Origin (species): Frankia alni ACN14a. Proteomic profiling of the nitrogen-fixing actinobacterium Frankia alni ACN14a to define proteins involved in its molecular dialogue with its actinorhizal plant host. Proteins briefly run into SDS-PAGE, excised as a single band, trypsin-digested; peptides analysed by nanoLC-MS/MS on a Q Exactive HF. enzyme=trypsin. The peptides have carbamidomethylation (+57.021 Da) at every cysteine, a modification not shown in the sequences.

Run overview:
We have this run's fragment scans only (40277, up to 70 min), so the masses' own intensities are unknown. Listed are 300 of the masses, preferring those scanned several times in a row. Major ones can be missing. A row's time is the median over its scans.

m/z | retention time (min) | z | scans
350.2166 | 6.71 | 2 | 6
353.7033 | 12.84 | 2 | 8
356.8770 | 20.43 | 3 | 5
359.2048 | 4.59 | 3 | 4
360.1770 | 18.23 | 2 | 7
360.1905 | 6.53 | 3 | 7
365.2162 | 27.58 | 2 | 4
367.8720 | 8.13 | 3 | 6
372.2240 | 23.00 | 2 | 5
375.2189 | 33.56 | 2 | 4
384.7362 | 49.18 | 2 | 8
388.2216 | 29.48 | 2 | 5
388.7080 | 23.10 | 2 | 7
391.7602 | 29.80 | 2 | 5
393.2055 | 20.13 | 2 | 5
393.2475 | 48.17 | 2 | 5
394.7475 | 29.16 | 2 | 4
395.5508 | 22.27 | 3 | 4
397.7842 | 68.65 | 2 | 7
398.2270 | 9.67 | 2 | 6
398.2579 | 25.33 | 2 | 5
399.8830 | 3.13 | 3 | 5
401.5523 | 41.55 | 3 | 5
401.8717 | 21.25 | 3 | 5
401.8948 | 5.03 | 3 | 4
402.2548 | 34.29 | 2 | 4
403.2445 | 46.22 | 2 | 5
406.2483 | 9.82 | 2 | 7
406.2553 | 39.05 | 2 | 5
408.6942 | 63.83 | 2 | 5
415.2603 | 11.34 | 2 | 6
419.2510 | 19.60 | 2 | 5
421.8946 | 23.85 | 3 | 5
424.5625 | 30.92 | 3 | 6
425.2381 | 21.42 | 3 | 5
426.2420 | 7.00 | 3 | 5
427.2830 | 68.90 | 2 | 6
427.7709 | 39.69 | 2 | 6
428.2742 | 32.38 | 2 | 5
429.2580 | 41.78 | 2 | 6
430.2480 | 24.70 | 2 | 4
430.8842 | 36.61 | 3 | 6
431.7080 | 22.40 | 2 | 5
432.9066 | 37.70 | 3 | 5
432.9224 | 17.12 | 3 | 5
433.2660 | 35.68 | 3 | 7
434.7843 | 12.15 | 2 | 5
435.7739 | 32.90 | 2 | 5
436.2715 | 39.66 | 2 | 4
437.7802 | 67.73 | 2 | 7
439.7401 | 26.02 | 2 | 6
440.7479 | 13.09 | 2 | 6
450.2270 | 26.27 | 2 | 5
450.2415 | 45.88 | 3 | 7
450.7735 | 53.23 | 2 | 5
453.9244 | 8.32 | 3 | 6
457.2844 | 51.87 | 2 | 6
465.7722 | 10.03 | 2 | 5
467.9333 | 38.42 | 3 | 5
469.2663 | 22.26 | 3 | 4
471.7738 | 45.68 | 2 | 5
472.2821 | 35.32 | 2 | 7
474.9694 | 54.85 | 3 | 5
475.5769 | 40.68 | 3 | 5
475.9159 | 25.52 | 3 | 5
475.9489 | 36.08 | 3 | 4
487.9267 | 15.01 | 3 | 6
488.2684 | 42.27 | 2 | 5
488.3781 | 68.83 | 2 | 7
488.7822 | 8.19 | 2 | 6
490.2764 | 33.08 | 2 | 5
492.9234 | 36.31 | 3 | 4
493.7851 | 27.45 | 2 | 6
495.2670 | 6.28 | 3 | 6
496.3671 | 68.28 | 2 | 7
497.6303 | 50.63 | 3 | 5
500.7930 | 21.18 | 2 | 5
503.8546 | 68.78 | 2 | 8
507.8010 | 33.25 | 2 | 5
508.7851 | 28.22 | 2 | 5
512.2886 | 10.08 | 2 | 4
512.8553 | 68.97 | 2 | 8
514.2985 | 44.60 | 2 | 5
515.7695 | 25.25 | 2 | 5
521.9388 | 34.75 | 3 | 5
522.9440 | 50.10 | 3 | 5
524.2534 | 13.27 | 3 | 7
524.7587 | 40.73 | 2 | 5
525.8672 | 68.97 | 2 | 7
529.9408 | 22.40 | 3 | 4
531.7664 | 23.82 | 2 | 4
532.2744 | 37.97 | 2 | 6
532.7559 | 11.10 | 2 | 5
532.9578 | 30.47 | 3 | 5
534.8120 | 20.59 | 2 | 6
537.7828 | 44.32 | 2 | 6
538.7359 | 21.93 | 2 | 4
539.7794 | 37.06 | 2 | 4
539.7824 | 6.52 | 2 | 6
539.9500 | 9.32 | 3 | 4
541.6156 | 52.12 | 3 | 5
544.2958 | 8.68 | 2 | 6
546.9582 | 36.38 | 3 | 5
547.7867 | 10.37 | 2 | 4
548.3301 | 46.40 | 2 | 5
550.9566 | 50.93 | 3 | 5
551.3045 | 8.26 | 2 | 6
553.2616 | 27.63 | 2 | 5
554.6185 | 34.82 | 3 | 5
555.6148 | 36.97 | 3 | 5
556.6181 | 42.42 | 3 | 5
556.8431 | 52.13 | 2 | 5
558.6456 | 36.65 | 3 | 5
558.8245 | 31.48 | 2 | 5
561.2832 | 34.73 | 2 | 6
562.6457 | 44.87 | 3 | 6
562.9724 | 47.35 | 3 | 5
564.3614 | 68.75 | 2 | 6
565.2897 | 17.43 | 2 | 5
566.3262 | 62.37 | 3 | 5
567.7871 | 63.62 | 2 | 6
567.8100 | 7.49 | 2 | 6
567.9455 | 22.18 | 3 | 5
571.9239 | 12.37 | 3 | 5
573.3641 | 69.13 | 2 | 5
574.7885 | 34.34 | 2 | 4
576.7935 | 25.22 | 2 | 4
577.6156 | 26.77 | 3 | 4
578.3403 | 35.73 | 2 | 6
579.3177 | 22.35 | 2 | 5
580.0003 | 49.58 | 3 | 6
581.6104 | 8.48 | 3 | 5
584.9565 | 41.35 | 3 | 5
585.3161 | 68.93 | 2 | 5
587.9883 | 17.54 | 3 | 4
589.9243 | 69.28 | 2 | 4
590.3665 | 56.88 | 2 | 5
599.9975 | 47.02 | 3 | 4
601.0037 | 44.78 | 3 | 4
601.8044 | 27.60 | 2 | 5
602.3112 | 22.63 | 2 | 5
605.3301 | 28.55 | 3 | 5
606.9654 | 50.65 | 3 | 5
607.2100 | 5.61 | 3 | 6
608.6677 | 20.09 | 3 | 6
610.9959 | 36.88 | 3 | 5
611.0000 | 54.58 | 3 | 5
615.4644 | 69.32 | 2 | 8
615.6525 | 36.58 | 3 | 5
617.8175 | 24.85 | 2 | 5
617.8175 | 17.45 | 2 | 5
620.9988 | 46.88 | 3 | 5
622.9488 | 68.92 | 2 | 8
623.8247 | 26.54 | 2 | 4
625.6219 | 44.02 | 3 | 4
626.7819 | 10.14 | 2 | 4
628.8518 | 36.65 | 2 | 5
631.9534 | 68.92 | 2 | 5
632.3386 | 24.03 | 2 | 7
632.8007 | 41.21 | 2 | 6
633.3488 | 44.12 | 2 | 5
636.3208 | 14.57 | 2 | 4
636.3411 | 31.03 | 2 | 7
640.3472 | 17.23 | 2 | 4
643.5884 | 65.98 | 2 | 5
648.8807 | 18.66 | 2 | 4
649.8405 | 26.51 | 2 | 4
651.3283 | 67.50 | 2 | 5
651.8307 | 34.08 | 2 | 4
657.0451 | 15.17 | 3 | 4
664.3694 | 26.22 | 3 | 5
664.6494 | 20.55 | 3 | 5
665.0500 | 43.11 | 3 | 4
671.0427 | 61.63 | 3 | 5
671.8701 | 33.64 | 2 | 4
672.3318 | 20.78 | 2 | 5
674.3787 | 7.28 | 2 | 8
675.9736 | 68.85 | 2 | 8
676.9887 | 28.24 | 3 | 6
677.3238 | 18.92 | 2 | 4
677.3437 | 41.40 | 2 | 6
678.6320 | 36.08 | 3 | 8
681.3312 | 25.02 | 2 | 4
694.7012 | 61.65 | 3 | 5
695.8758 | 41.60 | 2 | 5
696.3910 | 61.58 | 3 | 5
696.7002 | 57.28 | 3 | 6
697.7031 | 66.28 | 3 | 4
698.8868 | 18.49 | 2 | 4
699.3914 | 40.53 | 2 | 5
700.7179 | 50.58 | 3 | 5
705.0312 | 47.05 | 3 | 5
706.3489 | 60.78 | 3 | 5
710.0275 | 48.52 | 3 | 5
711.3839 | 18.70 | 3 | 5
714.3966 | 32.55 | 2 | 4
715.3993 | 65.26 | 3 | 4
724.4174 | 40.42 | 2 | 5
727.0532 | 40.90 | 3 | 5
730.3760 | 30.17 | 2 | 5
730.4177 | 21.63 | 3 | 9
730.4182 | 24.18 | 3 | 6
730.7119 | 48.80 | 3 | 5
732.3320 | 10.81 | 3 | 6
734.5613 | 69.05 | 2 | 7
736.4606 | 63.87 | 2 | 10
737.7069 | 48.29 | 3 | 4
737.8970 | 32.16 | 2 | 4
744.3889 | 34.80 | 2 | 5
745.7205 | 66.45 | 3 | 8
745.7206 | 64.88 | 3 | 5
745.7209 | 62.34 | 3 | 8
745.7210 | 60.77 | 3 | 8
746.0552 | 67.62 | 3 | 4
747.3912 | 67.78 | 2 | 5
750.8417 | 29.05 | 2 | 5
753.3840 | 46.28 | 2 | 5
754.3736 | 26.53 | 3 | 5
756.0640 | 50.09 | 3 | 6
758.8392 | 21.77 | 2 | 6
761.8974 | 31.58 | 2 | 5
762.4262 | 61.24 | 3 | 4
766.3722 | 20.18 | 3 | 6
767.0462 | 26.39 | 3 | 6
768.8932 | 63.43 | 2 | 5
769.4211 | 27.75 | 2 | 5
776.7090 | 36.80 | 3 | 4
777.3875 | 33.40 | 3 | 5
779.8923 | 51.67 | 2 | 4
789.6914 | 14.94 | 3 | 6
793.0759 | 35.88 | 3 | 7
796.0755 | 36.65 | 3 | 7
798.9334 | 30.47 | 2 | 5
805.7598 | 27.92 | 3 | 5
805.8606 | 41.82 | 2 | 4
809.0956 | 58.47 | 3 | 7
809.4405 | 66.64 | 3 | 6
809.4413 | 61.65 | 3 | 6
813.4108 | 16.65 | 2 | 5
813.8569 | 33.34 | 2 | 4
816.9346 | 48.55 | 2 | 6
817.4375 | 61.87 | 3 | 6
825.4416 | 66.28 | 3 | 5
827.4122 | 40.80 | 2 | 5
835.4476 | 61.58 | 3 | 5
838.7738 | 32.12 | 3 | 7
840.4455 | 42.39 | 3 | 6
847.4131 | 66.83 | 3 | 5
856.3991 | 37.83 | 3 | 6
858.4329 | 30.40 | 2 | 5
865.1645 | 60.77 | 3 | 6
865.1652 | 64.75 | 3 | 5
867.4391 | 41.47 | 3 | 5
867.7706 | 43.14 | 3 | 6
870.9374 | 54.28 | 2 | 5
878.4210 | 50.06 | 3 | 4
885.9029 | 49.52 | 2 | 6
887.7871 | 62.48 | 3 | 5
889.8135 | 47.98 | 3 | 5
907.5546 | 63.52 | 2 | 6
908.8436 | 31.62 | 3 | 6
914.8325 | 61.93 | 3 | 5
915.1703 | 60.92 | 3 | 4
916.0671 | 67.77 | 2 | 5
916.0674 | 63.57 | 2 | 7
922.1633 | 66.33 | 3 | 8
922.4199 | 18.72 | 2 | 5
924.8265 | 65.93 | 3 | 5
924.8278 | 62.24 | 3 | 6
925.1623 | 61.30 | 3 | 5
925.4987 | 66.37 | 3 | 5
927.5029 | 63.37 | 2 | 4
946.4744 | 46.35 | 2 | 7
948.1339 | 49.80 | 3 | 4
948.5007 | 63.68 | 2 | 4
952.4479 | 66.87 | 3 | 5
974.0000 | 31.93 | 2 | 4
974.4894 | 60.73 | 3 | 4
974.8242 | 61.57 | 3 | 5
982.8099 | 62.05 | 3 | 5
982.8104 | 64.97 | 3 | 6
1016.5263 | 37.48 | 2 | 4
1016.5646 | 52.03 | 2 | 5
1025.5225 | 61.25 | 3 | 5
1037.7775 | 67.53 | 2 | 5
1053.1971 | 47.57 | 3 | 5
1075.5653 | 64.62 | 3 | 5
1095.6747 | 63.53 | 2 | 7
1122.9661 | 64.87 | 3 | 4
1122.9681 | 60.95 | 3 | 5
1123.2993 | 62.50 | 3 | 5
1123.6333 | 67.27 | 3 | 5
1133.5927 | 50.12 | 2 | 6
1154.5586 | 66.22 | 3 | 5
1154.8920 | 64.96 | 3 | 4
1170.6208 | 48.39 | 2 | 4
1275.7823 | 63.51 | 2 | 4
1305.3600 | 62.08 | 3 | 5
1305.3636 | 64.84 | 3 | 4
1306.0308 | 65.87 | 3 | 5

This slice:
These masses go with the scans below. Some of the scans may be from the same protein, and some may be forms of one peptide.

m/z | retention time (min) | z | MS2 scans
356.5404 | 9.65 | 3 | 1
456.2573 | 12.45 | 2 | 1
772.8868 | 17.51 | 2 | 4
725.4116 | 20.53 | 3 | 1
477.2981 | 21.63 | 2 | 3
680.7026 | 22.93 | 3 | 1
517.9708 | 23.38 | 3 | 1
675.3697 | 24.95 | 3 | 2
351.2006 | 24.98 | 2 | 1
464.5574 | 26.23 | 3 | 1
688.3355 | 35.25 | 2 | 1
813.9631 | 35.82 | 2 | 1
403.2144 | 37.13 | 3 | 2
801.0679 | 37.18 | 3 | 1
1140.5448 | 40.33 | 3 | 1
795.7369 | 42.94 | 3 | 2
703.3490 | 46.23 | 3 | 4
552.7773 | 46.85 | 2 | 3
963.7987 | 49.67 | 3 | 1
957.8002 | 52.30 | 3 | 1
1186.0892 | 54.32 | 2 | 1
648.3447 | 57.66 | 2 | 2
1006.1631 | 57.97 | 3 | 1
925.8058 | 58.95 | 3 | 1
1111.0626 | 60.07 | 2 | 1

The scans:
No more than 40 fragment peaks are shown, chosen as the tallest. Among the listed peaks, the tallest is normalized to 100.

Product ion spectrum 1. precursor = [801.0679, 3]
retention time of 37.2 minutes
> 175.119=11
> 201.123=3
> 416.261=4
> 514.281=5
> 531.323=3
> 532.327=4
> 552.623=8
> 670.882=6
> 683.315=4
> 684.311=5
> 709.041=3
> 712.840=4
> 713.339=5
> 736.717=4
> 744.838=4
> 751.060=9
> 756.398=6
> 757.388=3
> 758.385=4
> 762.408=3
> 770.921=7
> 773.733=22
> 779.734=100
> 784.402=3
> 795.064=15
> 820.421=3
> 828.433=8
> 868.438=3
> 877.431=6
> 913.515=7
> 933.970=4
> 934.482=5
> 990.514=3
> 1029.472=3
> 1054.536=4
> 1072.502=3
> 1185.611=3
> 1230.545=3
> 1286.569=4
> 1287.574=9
Labelled peaks:
* 175.119 = y1 +R
* 416.261 = y4 +GLA
* 913.515 = y9
* 670.882 = y12++ +RRD
* 770.921 = y14++ +AE
* 828.433 = y15++ +D
* 709.041 = y20+++
* 744.838 = b13++
* 762.408 = y14-NH3++
* 877.431 = y16-NH3++
* 933.970 = y17-NH3++
* 990.514 = y18-NH3++
* 1054.536 = y20-NH3++
* 779.734 = precursor-CH4SO+++
* 795.064 = precursor-H2O+++
Call: EM[+15.9949]GALLDDAERRDQLGQAGLAR
Estimated confidence: 90%

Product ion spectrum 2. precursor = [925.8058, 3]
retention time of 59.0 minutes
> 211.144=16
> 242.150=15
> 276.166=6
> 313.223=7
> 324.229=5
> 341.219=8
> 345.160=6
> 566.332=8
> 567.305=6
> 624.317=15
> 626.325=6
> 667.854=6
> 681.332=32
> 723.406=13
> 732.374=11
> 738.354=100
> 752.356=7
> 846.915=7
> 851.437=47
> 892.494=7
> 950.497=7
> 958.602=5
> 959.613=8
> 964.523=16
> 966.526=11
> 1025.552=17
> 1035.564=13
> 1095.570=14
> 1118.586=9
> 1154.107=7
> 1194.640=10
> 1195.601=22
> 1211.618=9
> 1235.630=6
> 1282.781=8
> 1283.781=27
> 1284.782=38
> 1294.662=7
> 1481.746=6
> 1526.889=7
Labelled peaks:
* 276.166 = y2 +TR
* 624.317 = y6
* 681.332 = y7 +G
* 738.354 = y8 +G
* 851.437 = y9 +L
* 964.523 = y10 +L
* 1035.564 = y11 +A
* 1195.601 = y12 +C
* 1294.662 = y13 +V
* 242.150 = b3 +VAA
* 341.219 = b4 +V
* 723.406 = b8
* 966.526 = b11 +SGV
* 1095.570 = b12 +E
* 1194.640 = b13 +V
* 1481.746 = b16 +GTE
* 313.223 = a4
* 345.160 = CAL internal
Call: VAAVGPEVSGVEVGTEVCALLGGGGYATR
Estimated confidence: 99%

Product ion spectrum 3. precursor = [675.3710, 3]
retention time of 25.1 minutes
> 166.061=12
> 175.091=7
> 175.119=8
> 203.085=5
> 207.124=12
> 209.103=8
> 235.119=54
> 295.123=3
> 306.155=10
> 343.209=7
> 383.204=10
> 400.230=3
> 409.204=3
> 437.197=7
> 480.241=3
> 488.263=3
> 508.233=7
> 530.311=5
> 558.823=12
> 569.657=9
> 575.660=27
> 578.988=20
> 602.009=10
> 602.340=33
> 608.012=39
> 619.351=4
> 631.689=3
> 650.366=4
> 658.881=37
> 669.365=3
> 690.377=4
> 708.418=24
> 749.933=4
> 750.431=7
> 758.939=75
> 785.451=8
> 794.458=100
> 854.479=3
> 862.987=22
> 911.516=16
Labelled peaks:
* 175.119 = y1 +R
* 343.209 = y3 +PA
* 530.311 = y10++
* 558.823 = y11++ +G
* 602.340 = y12++ +S
* 658.881 = y13++ +L
* 708.418 = y14++ +V
* 758.939 = y15++ +T
* 794.458 = y16++ +A
* 862.987 = y17++ +H
* 575.660 = y17+++
* 911.516 = y18++ +P
* 608.012 = y18+++
* 631.689 = y19+++ +A
* 203.085 = b2 +MA
* 437.197 = b4 +PH
* 508.233 = b5 +A
* 690.377 = y6-NH3
* 650.366 = y13-NH3++
* 749.933 = y15-H2O++
* 750.431 = y15-NH3++
* 785.451 = y16-H2O++
* 854.479 = y17-NH3++
* 175.091 = a2
* 409.204 = a4
* 480.241 = a5
* 669.365 = precursor-H2O+++
* 207.124 = PH-CO internal
* 209.103 = HA internal
* 235.119 = PH internal
* 306.155 = APH internal
Call: MAPHATVLSGPAAIAHRPAR
Estimated confidence: 99%

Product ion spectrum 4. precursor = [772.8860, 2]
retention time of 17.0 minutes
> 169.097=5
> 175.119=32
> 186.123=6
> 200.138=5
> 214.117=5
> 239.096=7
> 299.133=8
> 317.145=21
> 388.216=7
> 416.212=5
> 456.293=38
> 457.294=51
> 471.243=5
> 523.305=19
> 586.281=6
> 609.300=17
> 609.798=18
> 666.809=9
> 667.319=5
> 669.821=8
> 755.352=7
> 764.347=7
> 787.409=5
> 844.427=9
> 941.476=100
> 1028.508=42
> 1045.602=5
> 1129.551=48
Labelled peaks:
* 175.119 = y1 +R
* 787.409 = y7
* 844.427 = y8 +G
* 941.476 = y9 +P
* 471.243 = y9++
* 1028.508 = y10 +S
* 1129.551 = y11 +T
* 317.145 = b3 +TTN
* 416.212 = b4 +V
* 299.133 = b3-H2O
* 586.281 = b6-H2O
* 388.216 = a4
* 186.123 = NV-CO internal
* 214.117 = NV internal
Call: TTNVTSPGPSTAQQR
Estimated confidence: 99%

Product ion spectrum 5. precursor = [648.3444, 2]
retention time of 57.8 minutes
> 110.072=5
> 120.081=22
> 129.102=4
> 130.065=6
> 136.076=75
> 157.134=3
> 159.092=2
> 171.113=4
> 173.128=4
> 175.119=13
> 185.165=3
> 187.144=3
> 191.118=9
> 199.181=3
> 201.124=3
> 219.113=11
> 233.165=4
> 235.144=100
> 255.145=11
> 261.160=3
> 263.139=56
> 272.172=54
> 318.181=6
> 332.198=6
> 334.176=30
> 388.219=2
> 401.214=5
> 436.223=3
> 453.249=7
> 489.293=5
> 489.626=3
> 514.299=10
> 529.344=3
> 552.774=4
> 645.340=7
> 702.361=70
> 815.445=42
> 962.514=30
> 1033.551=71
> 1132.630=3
Labelled peaks:
* 175.119 = y1 +R
* 272.172 = y2 +P
* 401.214 = y3 +E
* 514.299 = y4 +L
* 645.340 = y5 +M
* 702.361 = y6 +G
* 815.445 = y7 +L
* 962.514 = y8 +F
* 1033.551 = y9 +A
* 263.139 = b2 +YV
* 334.176 = b3 +A
* 255.145 = y2-NH3
* 235.144 = a2
* 171.113 = VA internal
* 191.118 = AF-CO internal
* 219.113 = AF internal
* 233.165 = FL-CO internal
* 261.160 = FL internal
* 318.181 = VAF internal
* 332.198 = AFL internal
* 120.081 = immonium F
* 136.076 = immonium Y
Call: YVAFLGMLEPR
Estimated confidence: 99%

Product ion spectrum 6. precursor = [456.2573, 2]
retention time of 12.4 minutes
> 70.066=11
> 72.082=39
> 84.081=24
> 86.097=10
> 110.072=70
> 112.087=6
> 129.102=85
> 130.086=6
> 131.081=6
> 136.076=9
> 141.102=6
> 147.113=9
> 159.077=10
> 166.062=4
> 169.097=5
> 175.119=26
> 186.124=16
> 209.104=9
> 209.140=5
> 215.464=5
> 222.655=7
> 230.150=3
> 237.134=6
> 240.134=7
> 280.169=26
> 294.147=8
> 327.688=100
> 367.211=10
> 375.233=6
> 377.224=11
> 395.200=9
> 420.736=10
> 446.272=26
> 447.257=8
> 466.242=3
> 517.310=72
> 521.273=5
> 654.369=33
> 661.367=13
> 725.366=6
Labelled peaks:
* 175.119 = y1 +R
* 375.233 = y3 +SL
* 446.272 = y4 +A
* 517.310 = y5 +A
* 654.369 = y6 +H
* 327.688 = y6++
* 377.224 = y7++ +V
* 420.736 = y8++ +S
* 159.077 = b2 +AS
* 395.200 = b4 +VH
* 466.242 = b5 +A
* 240.134 = b3-H2O
* 131.081 = a2
* 230.150 = a3
* 367.211 = a4
* 447.257 = precursor-H2O++
* 209.104 = HA internal
* 209.140 = VH-CO internal
* 237.134 = VH internal
* 72.082 = immonium V
* 86.097 = immonium L/I
* 110.072 = immonium H
* 112.087 = immonium R-NH3
Call: ASVHAASLR
Estimated confidence: 99%

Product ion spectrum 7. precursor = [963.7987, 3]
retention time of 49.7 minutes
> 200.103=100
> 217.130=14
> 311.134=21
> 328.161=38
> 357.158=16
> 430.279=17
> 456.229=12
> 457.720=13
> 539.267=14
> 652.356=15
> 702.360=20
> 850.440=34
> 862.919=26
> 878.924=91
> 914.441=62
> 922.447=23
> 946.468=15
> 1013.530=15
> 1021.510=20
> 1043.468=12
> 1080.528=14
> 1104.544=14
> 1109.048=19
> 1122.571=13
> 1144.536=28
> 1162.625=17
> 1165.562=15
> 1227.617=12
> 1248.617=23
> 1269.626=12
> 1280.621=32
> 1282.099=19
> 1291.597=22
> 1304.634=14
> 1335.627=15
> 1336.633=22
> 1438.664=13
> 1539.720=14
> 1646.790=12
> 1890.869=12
Labelled peaks:
* 702.360 = y6
* 914.441 = y8 +PD
* 457.720 = y8++
* 1144.536 = y10 +TE
* 1291.597 = y11 +F
* 1438.664 = y12 +F
* 1539.720 = y13 +T
* 1890.869 = y16 +HDV
* 1280.621 = y22++
* 200.103 = b2 +AQ
* 328.161 = b3 +Q
* 850.440 = y8-CH4SO
* 1080.528 = y10-CH4SO
* 1248.617 = y22-CH4SO++
* 1335.627 = y23-H2O++
* 311.134 = b3-NH3
* 357.158 = PVC internal
* 456.229 = PVCV internal
Call: AQQPVCVTIHDVTFFTEPDM[+15.9949]HTAVK as its M+2 isotope
Estimated confidence: 90%

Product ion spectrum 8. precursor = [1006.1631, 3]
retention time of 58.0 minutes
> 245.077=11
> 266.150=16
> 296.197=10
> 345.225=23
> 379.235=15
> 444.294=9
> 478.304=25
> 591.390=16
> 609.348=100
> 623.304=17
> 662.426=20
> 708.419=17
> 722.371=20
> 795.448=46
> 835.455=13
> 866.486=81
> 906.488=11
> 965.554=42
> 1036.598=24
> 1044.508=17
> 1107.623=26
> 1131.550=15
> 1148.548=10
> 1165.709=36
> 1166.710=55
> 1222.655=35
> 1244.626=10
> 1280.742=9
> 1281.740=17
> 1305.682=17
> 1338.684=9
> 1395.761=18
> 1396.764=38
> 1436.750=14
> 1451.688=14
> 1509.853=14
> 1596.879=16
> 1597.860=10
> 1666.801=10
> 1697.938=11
Labelled peaks:
* 609.348 = y5
* 708.419 = y6 +V
* 795.448 = y7 +S
* 866.486 = y8 +A
* 965.554 = y9 +V
* 1036.598 = y10 +A
* 1107.623 = y11 +A
* 1222.655 = y12 +D
* 1436.750 = y14 +DV
* 1666.801 = y16 +DD
* 245.077 = b2 +DE
* 623.304 = b6
* 722.371 = b7 +V
* 835.455 = b8 +L
* 906.488 = b9 +A
* 266.150 = PPA internal
* 379.235 = PPAL internal
* 478.304 = PPALV internal
* 591.390 = PPALVL internal
Call: DEPPALVLAGGSGWDDDVDAAVASVPSHLR
Estimated confidence: 99%

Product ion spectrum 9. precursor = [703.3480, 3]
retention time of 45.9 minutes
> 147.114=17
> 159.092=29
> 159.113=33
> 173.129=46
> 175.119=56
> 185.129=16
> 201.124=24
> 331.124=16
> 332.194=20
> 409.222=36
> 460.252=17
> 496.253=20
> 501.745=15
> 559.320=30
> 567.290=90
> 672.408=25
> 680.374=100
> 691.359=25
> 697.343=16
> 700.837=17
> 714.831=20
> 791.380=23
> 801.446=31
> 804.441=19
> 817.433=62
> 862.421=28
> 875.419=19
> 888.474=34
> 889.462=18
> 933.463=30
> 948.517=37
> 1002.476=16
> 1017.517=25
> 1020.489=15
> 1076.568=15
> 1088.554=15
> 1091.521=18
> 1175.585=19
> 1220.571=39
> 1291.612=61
Labelled peaks:
* 175.119 = y1 +R
* 409.222 = y3 +YA
* 496.253 = y4 +S
* 567.290 = y5 +A
* 680.374 = y6 +L
* 817.433 = y7 +H
* 888.474 = y8 +A
* 1017.517 = y9 +E
* 1088.554 = y10 +A
* 1175.585 = y11 +S
* 791.380 = b6
* 862.421 = b7 +A
* 933.463 = b8 +A
* 1020.489 = b9 +S
* 1091.521 = b10 +A
* 1220.571 = b11 +E
* 1291.612 = b12 +A
* 714.831 = b13++ +H
* 1002.476 = b9-H2O
* 501.745 = b9-H2O++
* 697.343 = precursor-H2O+++
* 185.129 = LA internal
* 159.092 = immonium W
Call: AREFTWAASAEAHLASYAR
Estimated confidence: 99%

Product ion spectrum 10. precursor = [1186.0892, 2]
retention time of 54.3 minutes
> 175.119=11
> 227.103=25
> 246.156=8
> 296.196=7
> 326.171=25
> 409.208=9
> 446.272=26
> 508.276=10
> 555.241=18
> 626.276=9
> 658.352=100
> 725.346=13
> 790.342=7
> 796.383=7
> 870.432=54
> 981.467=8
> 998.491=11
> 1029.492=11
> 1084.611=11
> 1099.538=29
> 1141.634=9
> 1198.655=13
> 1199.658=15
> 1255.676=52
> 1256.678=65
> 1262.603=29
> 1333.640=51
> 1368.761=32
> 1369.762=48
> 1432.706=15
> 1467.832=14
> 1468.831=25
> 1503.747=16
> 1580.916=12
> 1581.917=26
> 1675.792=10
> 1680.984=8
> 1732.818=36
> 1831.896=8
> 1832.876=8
Labelled peaks:
* 175.119 = y1 +R
* 246.156 = y2 +A
* 446.272 = y4 +SI
* 658.352 = y6 +PD
* 870.432 = y8 +PD
* 998.491 = y9 +Q
* 1099.538 = y10 +T
* 1262.603 = y11 +Y
* 1333.640 = y12 +A
* 1432.706 = y13 +V
* 1503.747 = y14 +A
* 1675.792 = y16 +GD
* 1732.818 = y17 +G
* 1831.896 = y18 +V
* 1029.492 = y20++ +PE
* 981.467 = y9-NH3
* 296.196 = b3-H2O
* 227.103 = PE internal
* 326.171 = PEV internal
* 555.241 = PEVGGD internal
Call: LSLPEVGGDAVAYTQPDPDSIAR
Estimated confidence: 99%
Probably mixed in: MENSTQVLVIGGGPGGATTAGLLAR (2+, m/z 1185.63): b7 790.342, y12 1084.611, y13 1141.634, y14 1198.655, y15 1255.676, y16 1368.761, y17 1467.832, y18 1580.916

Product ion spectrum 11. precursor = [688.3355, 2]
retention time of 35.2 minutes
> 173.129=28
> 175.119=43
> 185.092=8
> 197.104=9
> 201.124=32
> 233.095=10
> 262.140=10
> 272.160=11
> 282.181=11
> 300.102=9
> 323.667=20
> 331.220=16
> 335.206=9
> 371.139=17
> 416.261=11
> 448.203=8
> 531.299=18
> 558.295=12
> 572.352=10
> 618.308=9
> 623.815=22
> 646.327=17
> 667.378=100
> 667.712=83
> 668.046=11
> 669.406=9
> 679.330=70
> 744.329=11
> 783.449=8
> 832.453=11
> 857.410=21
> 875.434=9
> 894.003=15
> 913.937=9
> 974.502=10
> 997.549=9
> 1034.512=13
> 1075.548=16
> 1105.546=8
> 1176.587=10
Labelled peaks:
* 175.119 = y1 +R
* 331.220 = y2 +R
* 531.299 = y4 +AE
* 646.327 = y5 +D
* 558.295 = y10++
* 623.815 = y11++ +M
* 744.329 = y6-NH3
* 857.410 = y7-NH3
* 300.102 = b3-H2O
* 371.139 = b4-H2O
* 233.095 = a2
* 679.330 = precursor-H2O++
Call: EMGALLDDAERR
Estimated confidence: 99%

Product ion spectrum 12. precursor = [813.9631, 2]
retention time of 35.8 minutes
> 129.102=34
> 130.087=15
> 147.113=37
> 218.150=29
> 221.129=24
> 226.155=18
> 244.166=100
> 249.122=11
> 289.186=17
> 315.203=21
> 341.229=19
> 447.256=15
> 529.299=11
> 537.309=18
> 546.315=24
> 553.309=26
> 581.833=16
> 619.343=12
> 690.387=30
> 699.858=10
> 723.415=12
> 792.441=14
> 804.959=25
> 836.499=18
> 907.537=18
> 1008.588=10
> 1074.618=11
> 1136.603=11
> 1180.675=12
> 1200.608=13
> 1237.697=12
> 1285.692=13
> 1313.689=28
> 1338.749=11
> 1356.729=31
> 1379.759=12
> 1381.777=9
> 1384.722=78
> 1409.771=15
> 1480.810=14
Labelled peaks:
* 147.113 = y1 +K
* 218.150 = y2 +A
* 289.186 = y3 +A
* 447.256 = y5 +GT
* 619.343 = y7 +TA
* 1074.618 = y12
* 341.229 = b3 +ALR
* 553.309 = b5 +PD
* 723.415 = b7 +AV
* 836.499 = b8 +I
* 907.537 = b9 +A
* 1008.588 = b10 +T
* 1180.675 = b12 +TA
* 1237.697 = b13 +G
* 1338.749 = b14 +T
* 1409.771 = b15 +A
* 1480.810 = b16 +A
* 129.102 = y1-H2O
* 130.087 = y1-NH3
* 529.299 = y12-NH3++
* 546.315 = b11-H2O++
* 581.833 = b12-H2O++
* 1381.777 = a15
* 804.959 = precursor-H2O++
Call: ALRPDAVIATTAGTAAK
Estimated confidence: 99%
Probably mixed in: TFPGDRPTNTLLAPK (2+, m/z 814.44): y2 244.166, b2 249.122, y3 315.203, b11 1200.608, b12 1313.689, y13 1379.759, b13 1384.722

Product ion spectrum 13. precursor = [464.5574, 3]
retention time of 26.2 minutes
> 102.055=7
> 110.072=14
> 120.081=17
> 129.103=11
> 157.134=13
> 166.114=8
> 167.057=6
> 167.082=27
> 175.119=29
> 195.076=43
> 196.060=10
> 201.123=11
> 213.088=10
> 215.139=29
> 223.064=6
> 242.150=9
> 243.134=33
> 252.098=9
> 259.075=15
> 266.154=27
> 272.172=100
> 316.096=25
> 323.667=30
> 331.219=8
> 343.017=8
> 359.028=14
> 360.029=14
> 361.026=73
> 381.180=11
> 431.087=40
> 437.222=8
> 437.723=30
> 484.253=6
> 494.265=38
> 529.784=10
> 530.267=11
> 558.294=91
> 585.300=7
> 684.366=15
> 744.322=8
Compared with scan 11, this peptide measures about 15.99 Da heavier. Recurring here: scan 11's y1, y2 and y10++.
Labelled peaks:
* 175.119 = y1 +R
* 331.219 = y2 +R
* 166.114 = y2++
* 266.154 = y4++ +AE
* 323.667 = y5++ +D
* 381.180 = y6++ +D
* 437.723 = y7++ +L
* 494.265 = y8++ +L
* 529.784 = y9++ +A
* 558.294 = y10++ +G
* 744.322 = y6-NH3
* 213.088 = b2-CH4SO
* 259.075 = b2-H2O
* 316.096 = b3-H2O
* 102.055 = a1
* 242.150 = GAL internal
Call: EM[+15.9949]GALLDDAERR
Estimated confidence: 99%

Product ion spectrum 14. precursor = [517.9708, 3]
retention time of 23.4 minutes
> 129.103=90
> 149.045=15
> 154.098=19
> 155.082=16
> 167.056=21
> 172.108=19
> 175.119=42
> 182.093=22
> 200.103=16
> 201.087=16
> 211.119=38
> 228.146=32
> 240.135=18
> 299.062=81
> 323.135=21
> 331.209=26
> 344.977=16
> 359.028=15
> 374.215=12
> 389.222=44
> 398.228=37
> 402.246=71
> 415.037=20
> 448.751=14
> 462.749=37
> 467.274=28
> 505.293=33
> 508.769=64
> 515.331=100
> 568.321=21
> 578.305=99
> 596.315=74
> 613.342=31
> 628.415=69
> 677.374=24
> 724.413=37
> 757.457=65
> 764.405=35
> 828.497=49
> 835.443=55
Labelled peaks:
* 175.119 = y1 +R
* 331.209 = y3 +GV
* 402.246 = y4 +A
* 515.331 = y5 +I
* 628.415 = y6 +I
* 757.457 = y7 +E
* 828.497 = y8 +A
* 228.146 = b2 +AR
* 467.274 = b5 +PAA
* 596.315 = b6 +E
* 724.413 = b7 +K
* 398.228 = b8++ +A
* 462.749 = b9++ +E
* 211.119 = b2-NH3
* 154.098 = b3-H2O++
* 578.305 = b6-H2O
* 389.222 = b8-H2O++
* 568.321 = a6
* 201.087 = AE internal
* 240.135 = PAA internal
Call: ARPAAEKAEIIAGVR
Estimated confidence: 99%
Probably mixed in: QAASVGFAQR (2+, m/z 517.77): b2 200.103, y3 374.215, y6 677.374, y7 764.405, y8 835.443

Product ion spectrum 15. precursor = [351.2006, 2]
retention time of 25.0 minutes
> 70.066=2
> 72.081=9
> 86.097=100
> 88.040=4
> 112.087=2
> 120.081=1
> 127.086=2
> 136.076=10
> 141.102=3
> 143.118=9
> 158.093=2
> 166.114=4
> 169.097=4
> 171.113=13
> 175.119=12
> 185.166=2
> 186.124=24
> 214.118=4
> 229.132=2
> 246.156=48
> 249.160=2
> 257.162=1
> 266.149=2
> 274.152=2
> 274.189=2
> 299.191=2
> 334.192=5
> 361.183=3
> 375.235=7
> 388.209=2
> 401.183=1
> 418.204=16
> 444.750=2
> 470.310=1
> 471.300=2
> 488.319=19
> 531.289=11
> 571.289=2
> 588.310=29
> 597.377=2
Labelled peaks:
* 175.119 = y1 +R
* 246.156 = y2 +A
* 361.183 = y3 +D
* 418.204 = y4 +G
* 531.289 = y5 +L
* 266.149 = y5++
* 588.310 = y6 +G
* 171.113 = b2 +LG
* 158.093 = y1-NH3
* 229.132 = y2-NH3
* 401.183 = y4-NH3
* 571.289 = y6-NH3
* 143.118 = a2
* 86.097 = immonium L/I
* 88.040 = immonium D
* 112.087 = immonium R-NH3
Call: LGLGDAR
Estimated confidence: 99%

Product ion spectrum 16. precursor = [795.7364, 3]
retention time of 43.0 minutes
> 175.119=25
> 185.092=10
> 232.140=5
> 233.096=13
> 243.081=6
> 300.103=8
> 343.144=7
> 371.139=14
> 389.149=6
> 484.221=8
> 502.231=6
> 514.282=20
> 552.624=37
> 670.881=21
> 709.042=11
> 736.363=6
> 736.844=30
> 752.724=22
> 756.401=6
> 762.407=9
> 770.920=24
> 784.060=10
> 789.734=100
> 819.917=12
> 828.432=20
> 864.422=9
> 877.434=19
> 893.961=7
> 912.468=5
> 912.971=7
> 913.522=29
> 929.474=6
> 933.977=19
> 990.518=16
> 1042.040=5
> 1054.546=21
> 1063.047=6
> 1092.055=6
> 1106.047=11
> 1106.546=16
Relative to scan 1, the neutral mass is about 15.99 Da lighter. Recurring here: that scan's y1, y9, y12++, y14++, y15++ and y20+++. Shifted by that mass, divided by the ion's charge: that scan's b13++ to 736.844.
Labelled peaks:
* 175.119 = y1 +R
* 913.522 = y9
* 670.881 = y12++ +RRD
* 770.920 = y14++ +AE
* 828.432 = y15++ +D
* 709.042 = y20+++
* 752.724 = y21+++ +M
* 389.149 = b4
* 502.231 = b5 +L
* 736.844 = b13++
* 1106.047 = b21++
* 762.407 = y14-NH3++
* 819.917 = y15-NH3++
* 877.434 = y16-NH3++
* 933.977 = y17-NH3++
* 990.518 = y18-NH3++
* 1054.546 = y20-NH3++
* 243.081 = b2-H2O
* 300.103 = b3-H2O
* 371.139 = b4-H2O
* 484.221 = b5-H2O
* 233.096 = a2
* 789.734 = precursor-H2O+++
* 1106.546 = b21++ M+1
Call: EMGALLDDAERRDQLGQAGLAR
Estimated confidence: 90%

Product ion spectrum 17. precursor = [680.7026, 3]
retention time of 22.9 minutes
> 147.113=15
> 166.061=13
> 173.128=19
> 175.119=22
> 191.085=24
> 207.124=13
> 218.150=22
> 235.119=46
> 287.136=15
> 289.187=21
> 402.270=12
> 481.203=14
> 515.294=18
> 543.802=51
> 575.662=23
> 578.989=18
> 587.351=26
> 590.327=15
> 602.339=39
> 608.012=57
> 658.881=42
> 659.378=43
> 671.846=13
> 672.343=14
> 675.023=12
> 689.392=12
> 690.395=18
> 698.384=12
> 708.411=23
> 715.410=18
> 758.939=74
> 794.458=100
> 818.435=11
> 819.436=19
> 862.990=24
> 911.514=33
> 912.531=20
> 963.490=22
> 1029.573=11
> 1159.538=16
Against scan 3, this peptide measures about 15.99 Da heavier. Recurring here: scan 3's y13++, y14++, y15++, y16++, y17++, y17+++, y18++ and y18+++.
Labelled peaks:
* 175.119 = y1 +R
* 602.339 = y12++
* 658.881 = y13++ +L
* 708.411 = y14++ +V
* 758.939 = y15++ +T
* 794.458 = y16++ +A
* 862.990 = y17++ +H
* 575.662 = y17+++
* 911.514 = y18++ +P
* 608.012 = y18+++
* 191.085 = a2
* 675.023 = precursor-NH3+++
* 207.124 = PH-CO internal
* 235.119 = PH internal
* 659.378 = y13++ M+1
Call: M[+15.9949]APHATVLSGPAAIAHRPAR
Estimated confidence: 90%

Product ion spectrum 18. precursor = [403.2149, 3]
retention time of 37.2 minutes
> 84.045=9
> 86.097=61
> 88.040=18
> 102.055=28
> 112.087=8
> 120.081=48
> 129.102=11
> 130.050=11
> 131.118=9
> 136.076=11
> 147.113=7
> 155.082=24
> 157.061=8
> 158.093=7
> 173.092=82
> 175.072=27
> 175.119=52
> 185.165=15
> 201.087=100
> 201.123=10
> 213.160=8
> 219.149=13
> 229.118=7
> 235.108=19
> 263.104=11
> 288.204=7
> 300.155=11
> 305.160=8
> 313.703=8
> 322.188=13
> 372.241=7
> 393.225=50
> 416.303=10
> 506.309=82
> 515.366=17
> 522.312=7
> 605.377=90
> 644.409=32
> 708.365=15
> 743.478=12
Labelled peaks:
* 147.113 = y1 +K
* 515.366 = y4 +VIR
* 644.409 = y5 +E
* 743.478 = y6 +V
* 372.241 = y6++
* 129.102 = y1-H2O
* 313.703 = y5-H2O++
* 88.040 = a1
* 175.072 = a2
* 84.045 = immonium E-H2O
* 86.097 = immonium L/I
* 102.055 = immonium E
* 112.087 = immonium R-NH3
* 120.081 = immonium F
Call: DSDFVEVIRK
Estimated confidence: 99%

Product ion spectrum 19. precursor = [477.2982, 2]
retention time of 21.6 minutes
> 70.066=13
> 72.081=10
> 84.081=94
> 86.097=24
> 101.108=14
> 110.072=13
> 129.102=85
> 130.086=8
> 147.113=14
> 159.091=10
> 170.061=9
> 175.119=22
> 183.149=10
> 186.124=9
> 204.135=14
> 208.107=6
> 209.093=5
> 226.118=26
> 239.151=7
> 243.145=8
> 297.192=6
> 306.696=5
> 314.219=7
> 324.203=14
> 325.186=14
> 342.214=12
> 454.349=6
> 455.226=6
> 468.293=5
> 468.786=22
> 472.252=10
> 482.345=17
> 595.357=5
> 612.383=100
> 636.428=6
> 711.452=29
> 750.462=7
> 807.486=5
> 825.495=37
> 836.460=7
Labelled peaks:
* 175.119 = y1 +R
* 612.383 = y5
* 306.696 = y5++
* 711.452 = y6 +V
* 825.495 = y7 +N
* 243.145 = b2 +KN
* 342.214 = b3 +V
* 595.357 = y5-NH3
* 226.118 = b2-NH3
* 324.203 = b3-H2O
* 325.186 = b3-NH3
* 101.108 = a1
* 314.219 = a3
* 468.293 = precursor-H2O++
* 468.786 = precursor-NH3++
* 70.066 = immonium P
* 72.081 = immonium V
* 84.081 = immonium K-NH3
* 86.097 = immonium L/I
Call: KNVPNLIR
Estimated confidence: 99%
Probably mixed in: VRLLPGNGK (2+, m/z 477.30): y1 147.113, y2 204.135, y5 472.252, b4 482.345, b7 750.462, b8 807.486

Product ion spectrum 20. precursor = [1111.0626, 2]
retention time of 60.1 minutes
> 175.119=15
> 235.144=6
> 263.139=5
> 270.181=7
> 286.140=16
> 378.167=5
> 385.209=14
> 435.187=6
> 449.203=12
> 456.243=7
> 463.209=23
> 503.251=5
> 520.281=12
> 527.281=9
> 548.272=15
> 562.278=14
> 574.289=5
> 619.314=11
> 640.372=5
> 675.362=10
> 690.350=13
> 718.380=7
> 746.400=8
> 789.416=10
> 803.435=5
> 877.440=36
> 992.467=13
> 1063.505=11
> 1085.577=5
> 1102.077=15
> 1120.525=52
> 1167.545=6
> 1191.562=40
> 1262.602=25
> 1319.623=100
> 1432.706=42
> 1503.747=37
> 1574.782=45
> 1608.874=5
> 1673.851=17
Labelled peaks:
* 175.119 = y1 +R
* 463.209 = y3 +CQ
* 562.278 = y4 +V
* 675.362 = y5 +L
* 746.400 = y6 +A
* 877.440 = y7 +M
* 992.467 = y8 +D
* 1063.505 = y9 +A
* 1120.525 = y10 +G
* 1191.562 = y11 +A
* 1262.602 = y12 +A
* 1319.623 = y13 +G
* 1432.706 = y14 +L
* 1503.747 = y15 +A
* 1574.782 = y16 +A
* 1673.851 = y17 +V
* 263.139 = b2 +YV
* 378.167 = b3 +D
* 435.187 = b4 +G
* 548.272 = b5 +L
* 718.380 = b7 +VA
* 789.416 = b8 +A
* 235.144 = a2
* 520.281 = a5
* 270.181 = GLV internal
* 286.140 = DGL internal
* 385.209 = VDGL internal
Call: YVDGLVAALGAAGADMALVCQR
Estimated confidence: 99%

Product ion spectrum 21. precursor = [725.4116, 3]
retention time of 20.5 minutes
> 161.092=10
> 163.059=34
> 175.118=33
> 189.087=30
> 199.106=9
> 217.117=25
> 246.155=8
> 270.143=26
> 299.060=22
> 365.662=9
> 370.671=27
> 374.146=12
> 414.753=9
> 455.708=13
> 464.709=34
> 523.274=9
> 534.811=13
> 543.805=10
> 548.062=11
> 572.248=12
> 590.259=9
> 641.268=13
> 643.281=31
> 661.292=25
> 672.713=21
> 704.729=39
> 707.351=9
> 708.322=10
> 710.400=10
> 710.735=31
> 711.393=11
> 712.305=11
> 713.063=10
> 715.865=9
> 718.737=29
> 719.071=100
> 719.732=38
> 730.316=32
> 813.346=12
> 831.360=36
Labelled peaks: none
Call: unassigned

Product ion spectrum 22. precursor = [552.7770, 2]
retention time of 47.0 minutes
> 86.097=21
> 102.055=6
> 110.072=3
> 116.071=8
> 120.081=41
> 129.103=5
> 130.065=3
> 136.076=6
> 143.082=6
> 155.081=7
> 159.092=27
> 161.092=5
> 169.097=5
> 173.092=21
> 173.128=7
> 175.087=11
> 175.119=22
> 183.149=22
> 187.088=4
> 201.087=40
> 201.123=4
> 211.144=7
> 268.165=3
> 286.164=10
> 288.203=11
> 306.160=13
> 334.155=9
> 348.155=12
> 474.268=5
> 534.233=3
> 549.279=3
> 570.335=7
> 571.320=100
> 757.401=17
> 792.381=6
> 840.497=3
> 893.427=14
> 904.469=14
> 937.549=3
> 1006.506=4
Labelled peaks:
* 175.119 = y1 +R
* 474.268 = y4 +AVE
* 571.320 = y5 +P
* 286.164 = y5++
* 757.401 = y6 +W
* 904.469 = y7 +F
* 201.087 = b2 +AE
* 348.155 = b3 +F
* 534.233 = b4 +W
* 173.092 = a2
* 169.097 = PA internal
* 268.165 = PAV internal
* 306.160 = FW-CO internal
* 334.155 = FW internal
* 102.055 = immonium E
* 120.081 = immonium F
* 159.092 = immonium W
Call: AEFWPAVER
Estimated confidence: 99%

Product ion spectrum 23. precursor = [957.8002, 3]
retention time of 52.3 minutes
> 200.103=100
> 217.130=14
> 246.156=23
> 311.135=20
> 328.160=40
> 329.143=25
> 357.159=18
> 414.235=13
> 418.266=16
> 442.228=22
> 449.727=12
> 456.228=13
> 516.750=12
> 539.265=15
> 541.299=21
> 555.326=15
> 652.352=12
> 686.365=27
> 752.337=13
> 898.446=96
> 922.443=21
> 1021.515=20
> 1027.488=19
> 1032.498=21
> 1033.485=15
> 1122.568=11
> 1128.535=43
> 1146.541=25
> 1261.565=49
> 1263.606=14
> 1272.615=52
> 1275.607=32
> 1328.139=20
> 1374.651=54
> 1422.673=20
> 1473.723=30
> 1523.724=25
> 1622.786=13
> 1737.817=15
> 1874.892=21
Labelled peaks:
* 418.266 = y4
* 555.326 = y5 +H
* 686.365 = y6 +M
* 898.446 = y8 +PD
* 449.727 = y8++
* 1027.488 = y9 +E
* 1128.535 = y10 +T
* 1275.607 = y11 +F
* 1422.673 = y12 +F
* 1523.724 = y13 +T
* 1622.786 = y14 +V
* 1737.817 = y15 +D
* 1272.615 = y22++
* 200.103 = b2 +AQ
* 328.160 = b3 +Q
* 1263.606 = y22-H2O++
* 1328.139 = y23-NH3++
* 311.135 = b3-NH3
* 357.159 = PVC internal
* 456.228 = PVCV internal
Call: AQQPVCVTIHDVTFFTEPDMHTAVK
Estimated confidence: 99%

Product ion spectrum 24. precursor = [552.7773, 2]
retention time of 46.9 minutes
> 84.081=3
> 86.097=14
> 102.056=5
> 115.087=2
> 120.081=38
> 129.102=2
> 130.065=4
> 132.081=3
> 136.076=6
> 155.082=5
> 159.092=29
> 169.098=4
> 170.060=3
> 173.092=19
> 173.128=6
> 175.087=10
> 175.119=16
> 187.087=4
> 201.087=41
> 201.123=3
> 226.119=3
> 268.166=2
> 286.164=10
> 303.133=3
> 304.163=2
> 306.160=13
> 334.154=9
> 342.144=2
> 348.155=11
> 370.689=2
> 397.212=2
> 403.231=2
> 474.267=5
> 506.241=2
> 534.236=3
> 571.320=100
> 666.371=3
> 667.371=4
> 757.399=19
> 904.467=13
Same precursor as scan 22 and at about the same time. The peaks in common include scan 22's b3, b4, y1, y4, y5, y5++, y6 and y7.
Labelled peaks:
* 175.119 = y1 +R
* 304.163 = y2 +E
* 403.231 = y3 +V
* 474.267 = y4 +A
* 571.320 = y5 +P
* 286.164 = y5++
* 757.399 = y6 +W
* 904.467 = y7 +F
* 201.087 = b2 +AE
* 348.155 = b3 +F
* 534.236 = b4 +W
* 370.689 = y6-NH3++
* 173.092 = a2
* 506.241 = a4
* 169.098 = PA internal
* 268.166 = PAV internal
* 306.160 = FW-CO internal
* 334.154 = FW internal
* 397.212 = PAVE internal
* 102.056 = immonium E
* 120.081 = immonium F
* 159.092 = immonium W
Call: AEFWPAVER
Estimated confidence: 99%

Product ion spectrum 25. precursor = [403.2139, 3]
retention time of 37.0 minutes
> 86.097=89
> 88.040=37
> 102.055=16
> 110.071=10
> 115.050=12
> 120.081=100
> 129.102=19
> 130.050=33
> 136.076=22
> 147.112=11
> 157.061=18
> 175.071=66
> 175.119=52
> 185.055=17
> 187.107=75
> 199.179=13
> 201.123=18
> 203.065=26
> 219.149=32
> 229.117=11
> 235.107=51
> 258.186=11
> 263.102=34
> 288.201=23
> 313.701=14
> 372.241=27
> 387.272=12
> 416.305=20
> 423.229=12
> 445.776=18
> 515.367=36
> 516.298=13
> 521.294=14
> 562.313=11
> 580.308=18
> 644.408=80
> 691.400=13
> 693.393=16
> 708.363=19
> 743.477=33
Same precursor as scan 18 and at about the same time. Shared peaks include that scan's y1, y4, y5, y6 and y6++.
Labelled peaks:
* 147.112 = y1 +K
* 515.367 = y4 +VIR
* 258.186 = y4++
* 644.408 = y5 +E
* 743.477 = y6 +V
* 372.241 = y6++
* 445.776 = y7++ +F
* 203.065 = b2 +DS
* 129.102 = y1-H2O
* 313.701 = y5-H2O++
* 185.055 = b2-H2O
* 88.040 = a1
* 175.071 = a2
* 201.123 = VE-CO internal
* 229.117 = VE internal
* 235.107 = DF-CO internal
* 263.102 = DF internal
* 86.097 = immonium L/I
* 102.055 = immonium E
* 120.081 = immonium F
Call: DSDFVEVIRK
Estimated confidence: 99%

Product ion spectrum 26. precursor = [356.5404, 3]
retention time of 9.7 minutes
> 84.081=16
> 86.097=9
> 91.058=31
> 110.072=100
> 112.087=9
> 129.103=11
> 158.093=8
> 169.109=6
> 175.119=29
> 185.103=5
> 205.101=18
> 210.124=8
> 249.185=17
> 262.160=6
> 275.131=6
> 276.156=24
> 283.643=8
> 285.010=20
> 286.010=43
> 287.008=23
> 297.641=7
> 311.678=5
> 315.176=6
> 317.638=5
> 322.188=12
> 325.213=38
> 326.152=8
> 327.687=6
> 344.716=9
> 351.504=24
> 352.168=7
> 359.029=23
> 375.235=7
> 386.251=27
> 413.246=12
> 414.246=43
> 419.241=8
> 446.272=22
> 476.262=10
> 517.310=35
Compared with scan 6, the neutral mass is about 156.10 Da heavier. The peaks in common include that scan's y1, y3, y4, y5 and y6++. Moved by the same mass: scan 6's b2 to 315.176 (b3 here).
Labelled peaks:
* 175.119 = y1 +R
* 375.235 = y3 +SL
* 446.272 = y4 +A
* 517.310 = y5 +A
* 327.687 = y6++ +H
* 315.176 = b3 +RAS
* 158.093 = b3++
* 414.246 = b4 +V
* 276.156 = b5++ +H
* 311.678 = b6++ +A
* 386.251 = a4
* 86.097 = immonium L/I
* 110.072 = immonium H
* 112.087 = immonium R-NH3
Call: RASVHAASLR
Estimated confidence: 99%

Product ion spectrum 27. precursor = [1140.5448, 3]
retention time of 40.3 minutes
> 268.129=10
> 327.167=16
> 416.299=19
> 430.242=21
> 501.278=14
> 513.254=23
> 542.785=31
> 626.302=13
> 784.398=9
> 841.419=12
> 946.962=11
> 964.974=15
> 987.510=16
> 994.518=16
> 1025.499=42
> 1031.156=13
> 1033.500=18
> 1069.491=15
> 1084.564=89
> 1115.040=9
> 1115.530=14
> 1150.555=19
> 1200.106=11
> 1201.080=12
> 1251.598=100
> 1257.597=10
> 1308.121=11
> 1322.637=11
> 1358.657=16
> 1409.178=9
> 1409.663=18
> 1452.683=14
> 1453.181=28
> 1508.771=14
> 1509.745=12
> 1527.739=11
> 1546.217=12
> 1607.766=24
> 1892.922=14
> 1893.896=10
Labelled peaks:
* 416.299 = y3 +KLR
* 987.510 = y8
* 1084.564 = y9 +P
* 542.785 = y9++
* 964.974 = y17++
* 1033.500 = y18++ +H
* 1115.040 = y19++ +Y
* 1150.555 = y20++ +A
* 1257.597 = y22++ +DV
* 1308.121 = y23++ +T
* 1358.657 = y24++ +T
* 1409.178 = y25++ +T
* 1452.683 = y26++ +S
* 1453.181 = y26++ M+1
Call: VLDGESTTTDVAYHGVDTSTFHPPTEEDKLR as its M+2 isotope
Estimated confidence: 90%

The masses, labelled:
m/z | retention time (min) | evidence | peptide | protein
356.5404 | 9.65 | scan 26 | RASVHAASLR | Quinone oxidoreductase (Q0RBG3)
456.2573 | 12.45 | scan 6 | ASVHAASLR | Quinone oxidoreductase (Q0RBG3)
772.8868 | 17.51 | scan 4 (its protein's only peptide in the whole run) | TTNVTSPGPSTAQQR | Sensory box histidine kinase/response regulator (Partial) (Q0RN09) (rests on one peptide)
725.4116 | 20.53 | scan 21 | unassigned | -
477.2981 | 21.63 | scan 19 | KNVPNLIR | Glycosyl transferase (Q0RRA6)
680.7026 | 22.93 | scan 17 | M[+15.9949]APHATVLSGPAAIAHRPAR | Glycosyl transferase (Q0RRA6)
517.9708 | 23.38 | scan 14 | ARPAAEKAEIIAGVR | Quinone oxidoreductase (Q0RBG3)
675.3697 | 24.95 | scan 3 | MAPHATVLSGPAAIAHRPAR | Glycosyl transferase (Q0RRA6)
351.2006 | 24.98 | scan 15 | LGLGDAR | Glycosyl transferase (Q0RRA6)
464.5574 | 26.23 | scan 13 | EM[+15.9949]GALLDDAERR | Glycosyl transferase (Q0RRA6)
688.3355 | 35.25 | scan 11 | EMGALLDDAERR | Glycosyl transferase (Q0RRA6)
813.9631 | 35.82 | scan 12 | ALRPDAVIATTAGTAAK | Quinone oxidoreductase (Q0RBG3)
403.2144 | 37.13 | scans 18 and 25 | DSDFVEVIRK | Quinone oxidoreductase (Q0RBG3)
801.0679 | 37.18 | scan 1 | EM[+15.9949]GALLDDAERRDQLGQAGLAR | Glycosyl transferase (Q0RRA6)
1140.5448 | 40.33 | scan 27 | VLDGESTTTDVAYHGVDTSTFHPPTEEDKLR as its M+2 isotope | Glycosyl transferase (Q0RRA6)
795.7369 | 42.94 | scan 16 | EMGALLDDAERRDQLGQAGLAR | Glycosyl transferase (Q0RRA6)
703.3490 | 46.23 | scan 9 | AREFTWAASAEAHLASYAR | Glycosyl transferase (Q0RRA6)
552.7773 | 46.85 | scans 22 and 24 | AEFWPAVER | Quinone oxidoreductase (Q0RBG3)
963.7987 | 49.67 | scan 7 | AQQPVCVTIHDVTFFTEPDM[+15.9949]HTAVK as its M+2 isotope | Glycosyl transferase (Q0RRA6)
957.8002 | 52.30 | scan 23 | AQQPVCVTIHDVTFFTEPDMHTAVK | Glycosyl transferase (Q0RRA6)
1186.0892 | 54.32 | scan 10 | LSLPEVGGDAVAYTQPDPDSIAR | Glycosyl transferase (Q0RRA6)
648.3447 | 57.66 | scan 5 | YVAFLGMLEPR | Glycosyl transferase (Q0RRA6)
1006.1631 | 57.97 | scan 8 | DEPPALVLAGGSGWDDDVDAAVASVPSHLR | Glycosyl transferase (Q0RRA6)
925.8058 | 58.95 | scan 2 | VAAVGPEVSGVEVGTEVCALLGGGGYATR | Quinone oxidoreductase (Q0RBG3)
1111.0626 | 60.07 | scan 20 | YVDGLVAALGAAGADMALVCQR | Glycosyl transferase (Q0RRA6)

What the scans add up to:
- Scans 1, 3, 5, 7, 8, 9, 10, 11, 13, 15, 16, 17, 19, 20, 23 and 27: 12 peptides of Glycosyl transferase (FRAAL1253, Q0RRA6). These scans cover residues 18-39, 48-67, 98-122, 154-184, 189-214, 224-253 and 304-367 of its 372 residues.
- Scans 2, 6, 12, 14, 18, 22, 24, 25 and 26: 7 peptides of Quinone oxidoreductase (FRAAL6600, Q0RBG3). These scans cover residues 51-79, 144-160, 177-186 and 240-273 of its 311 residues.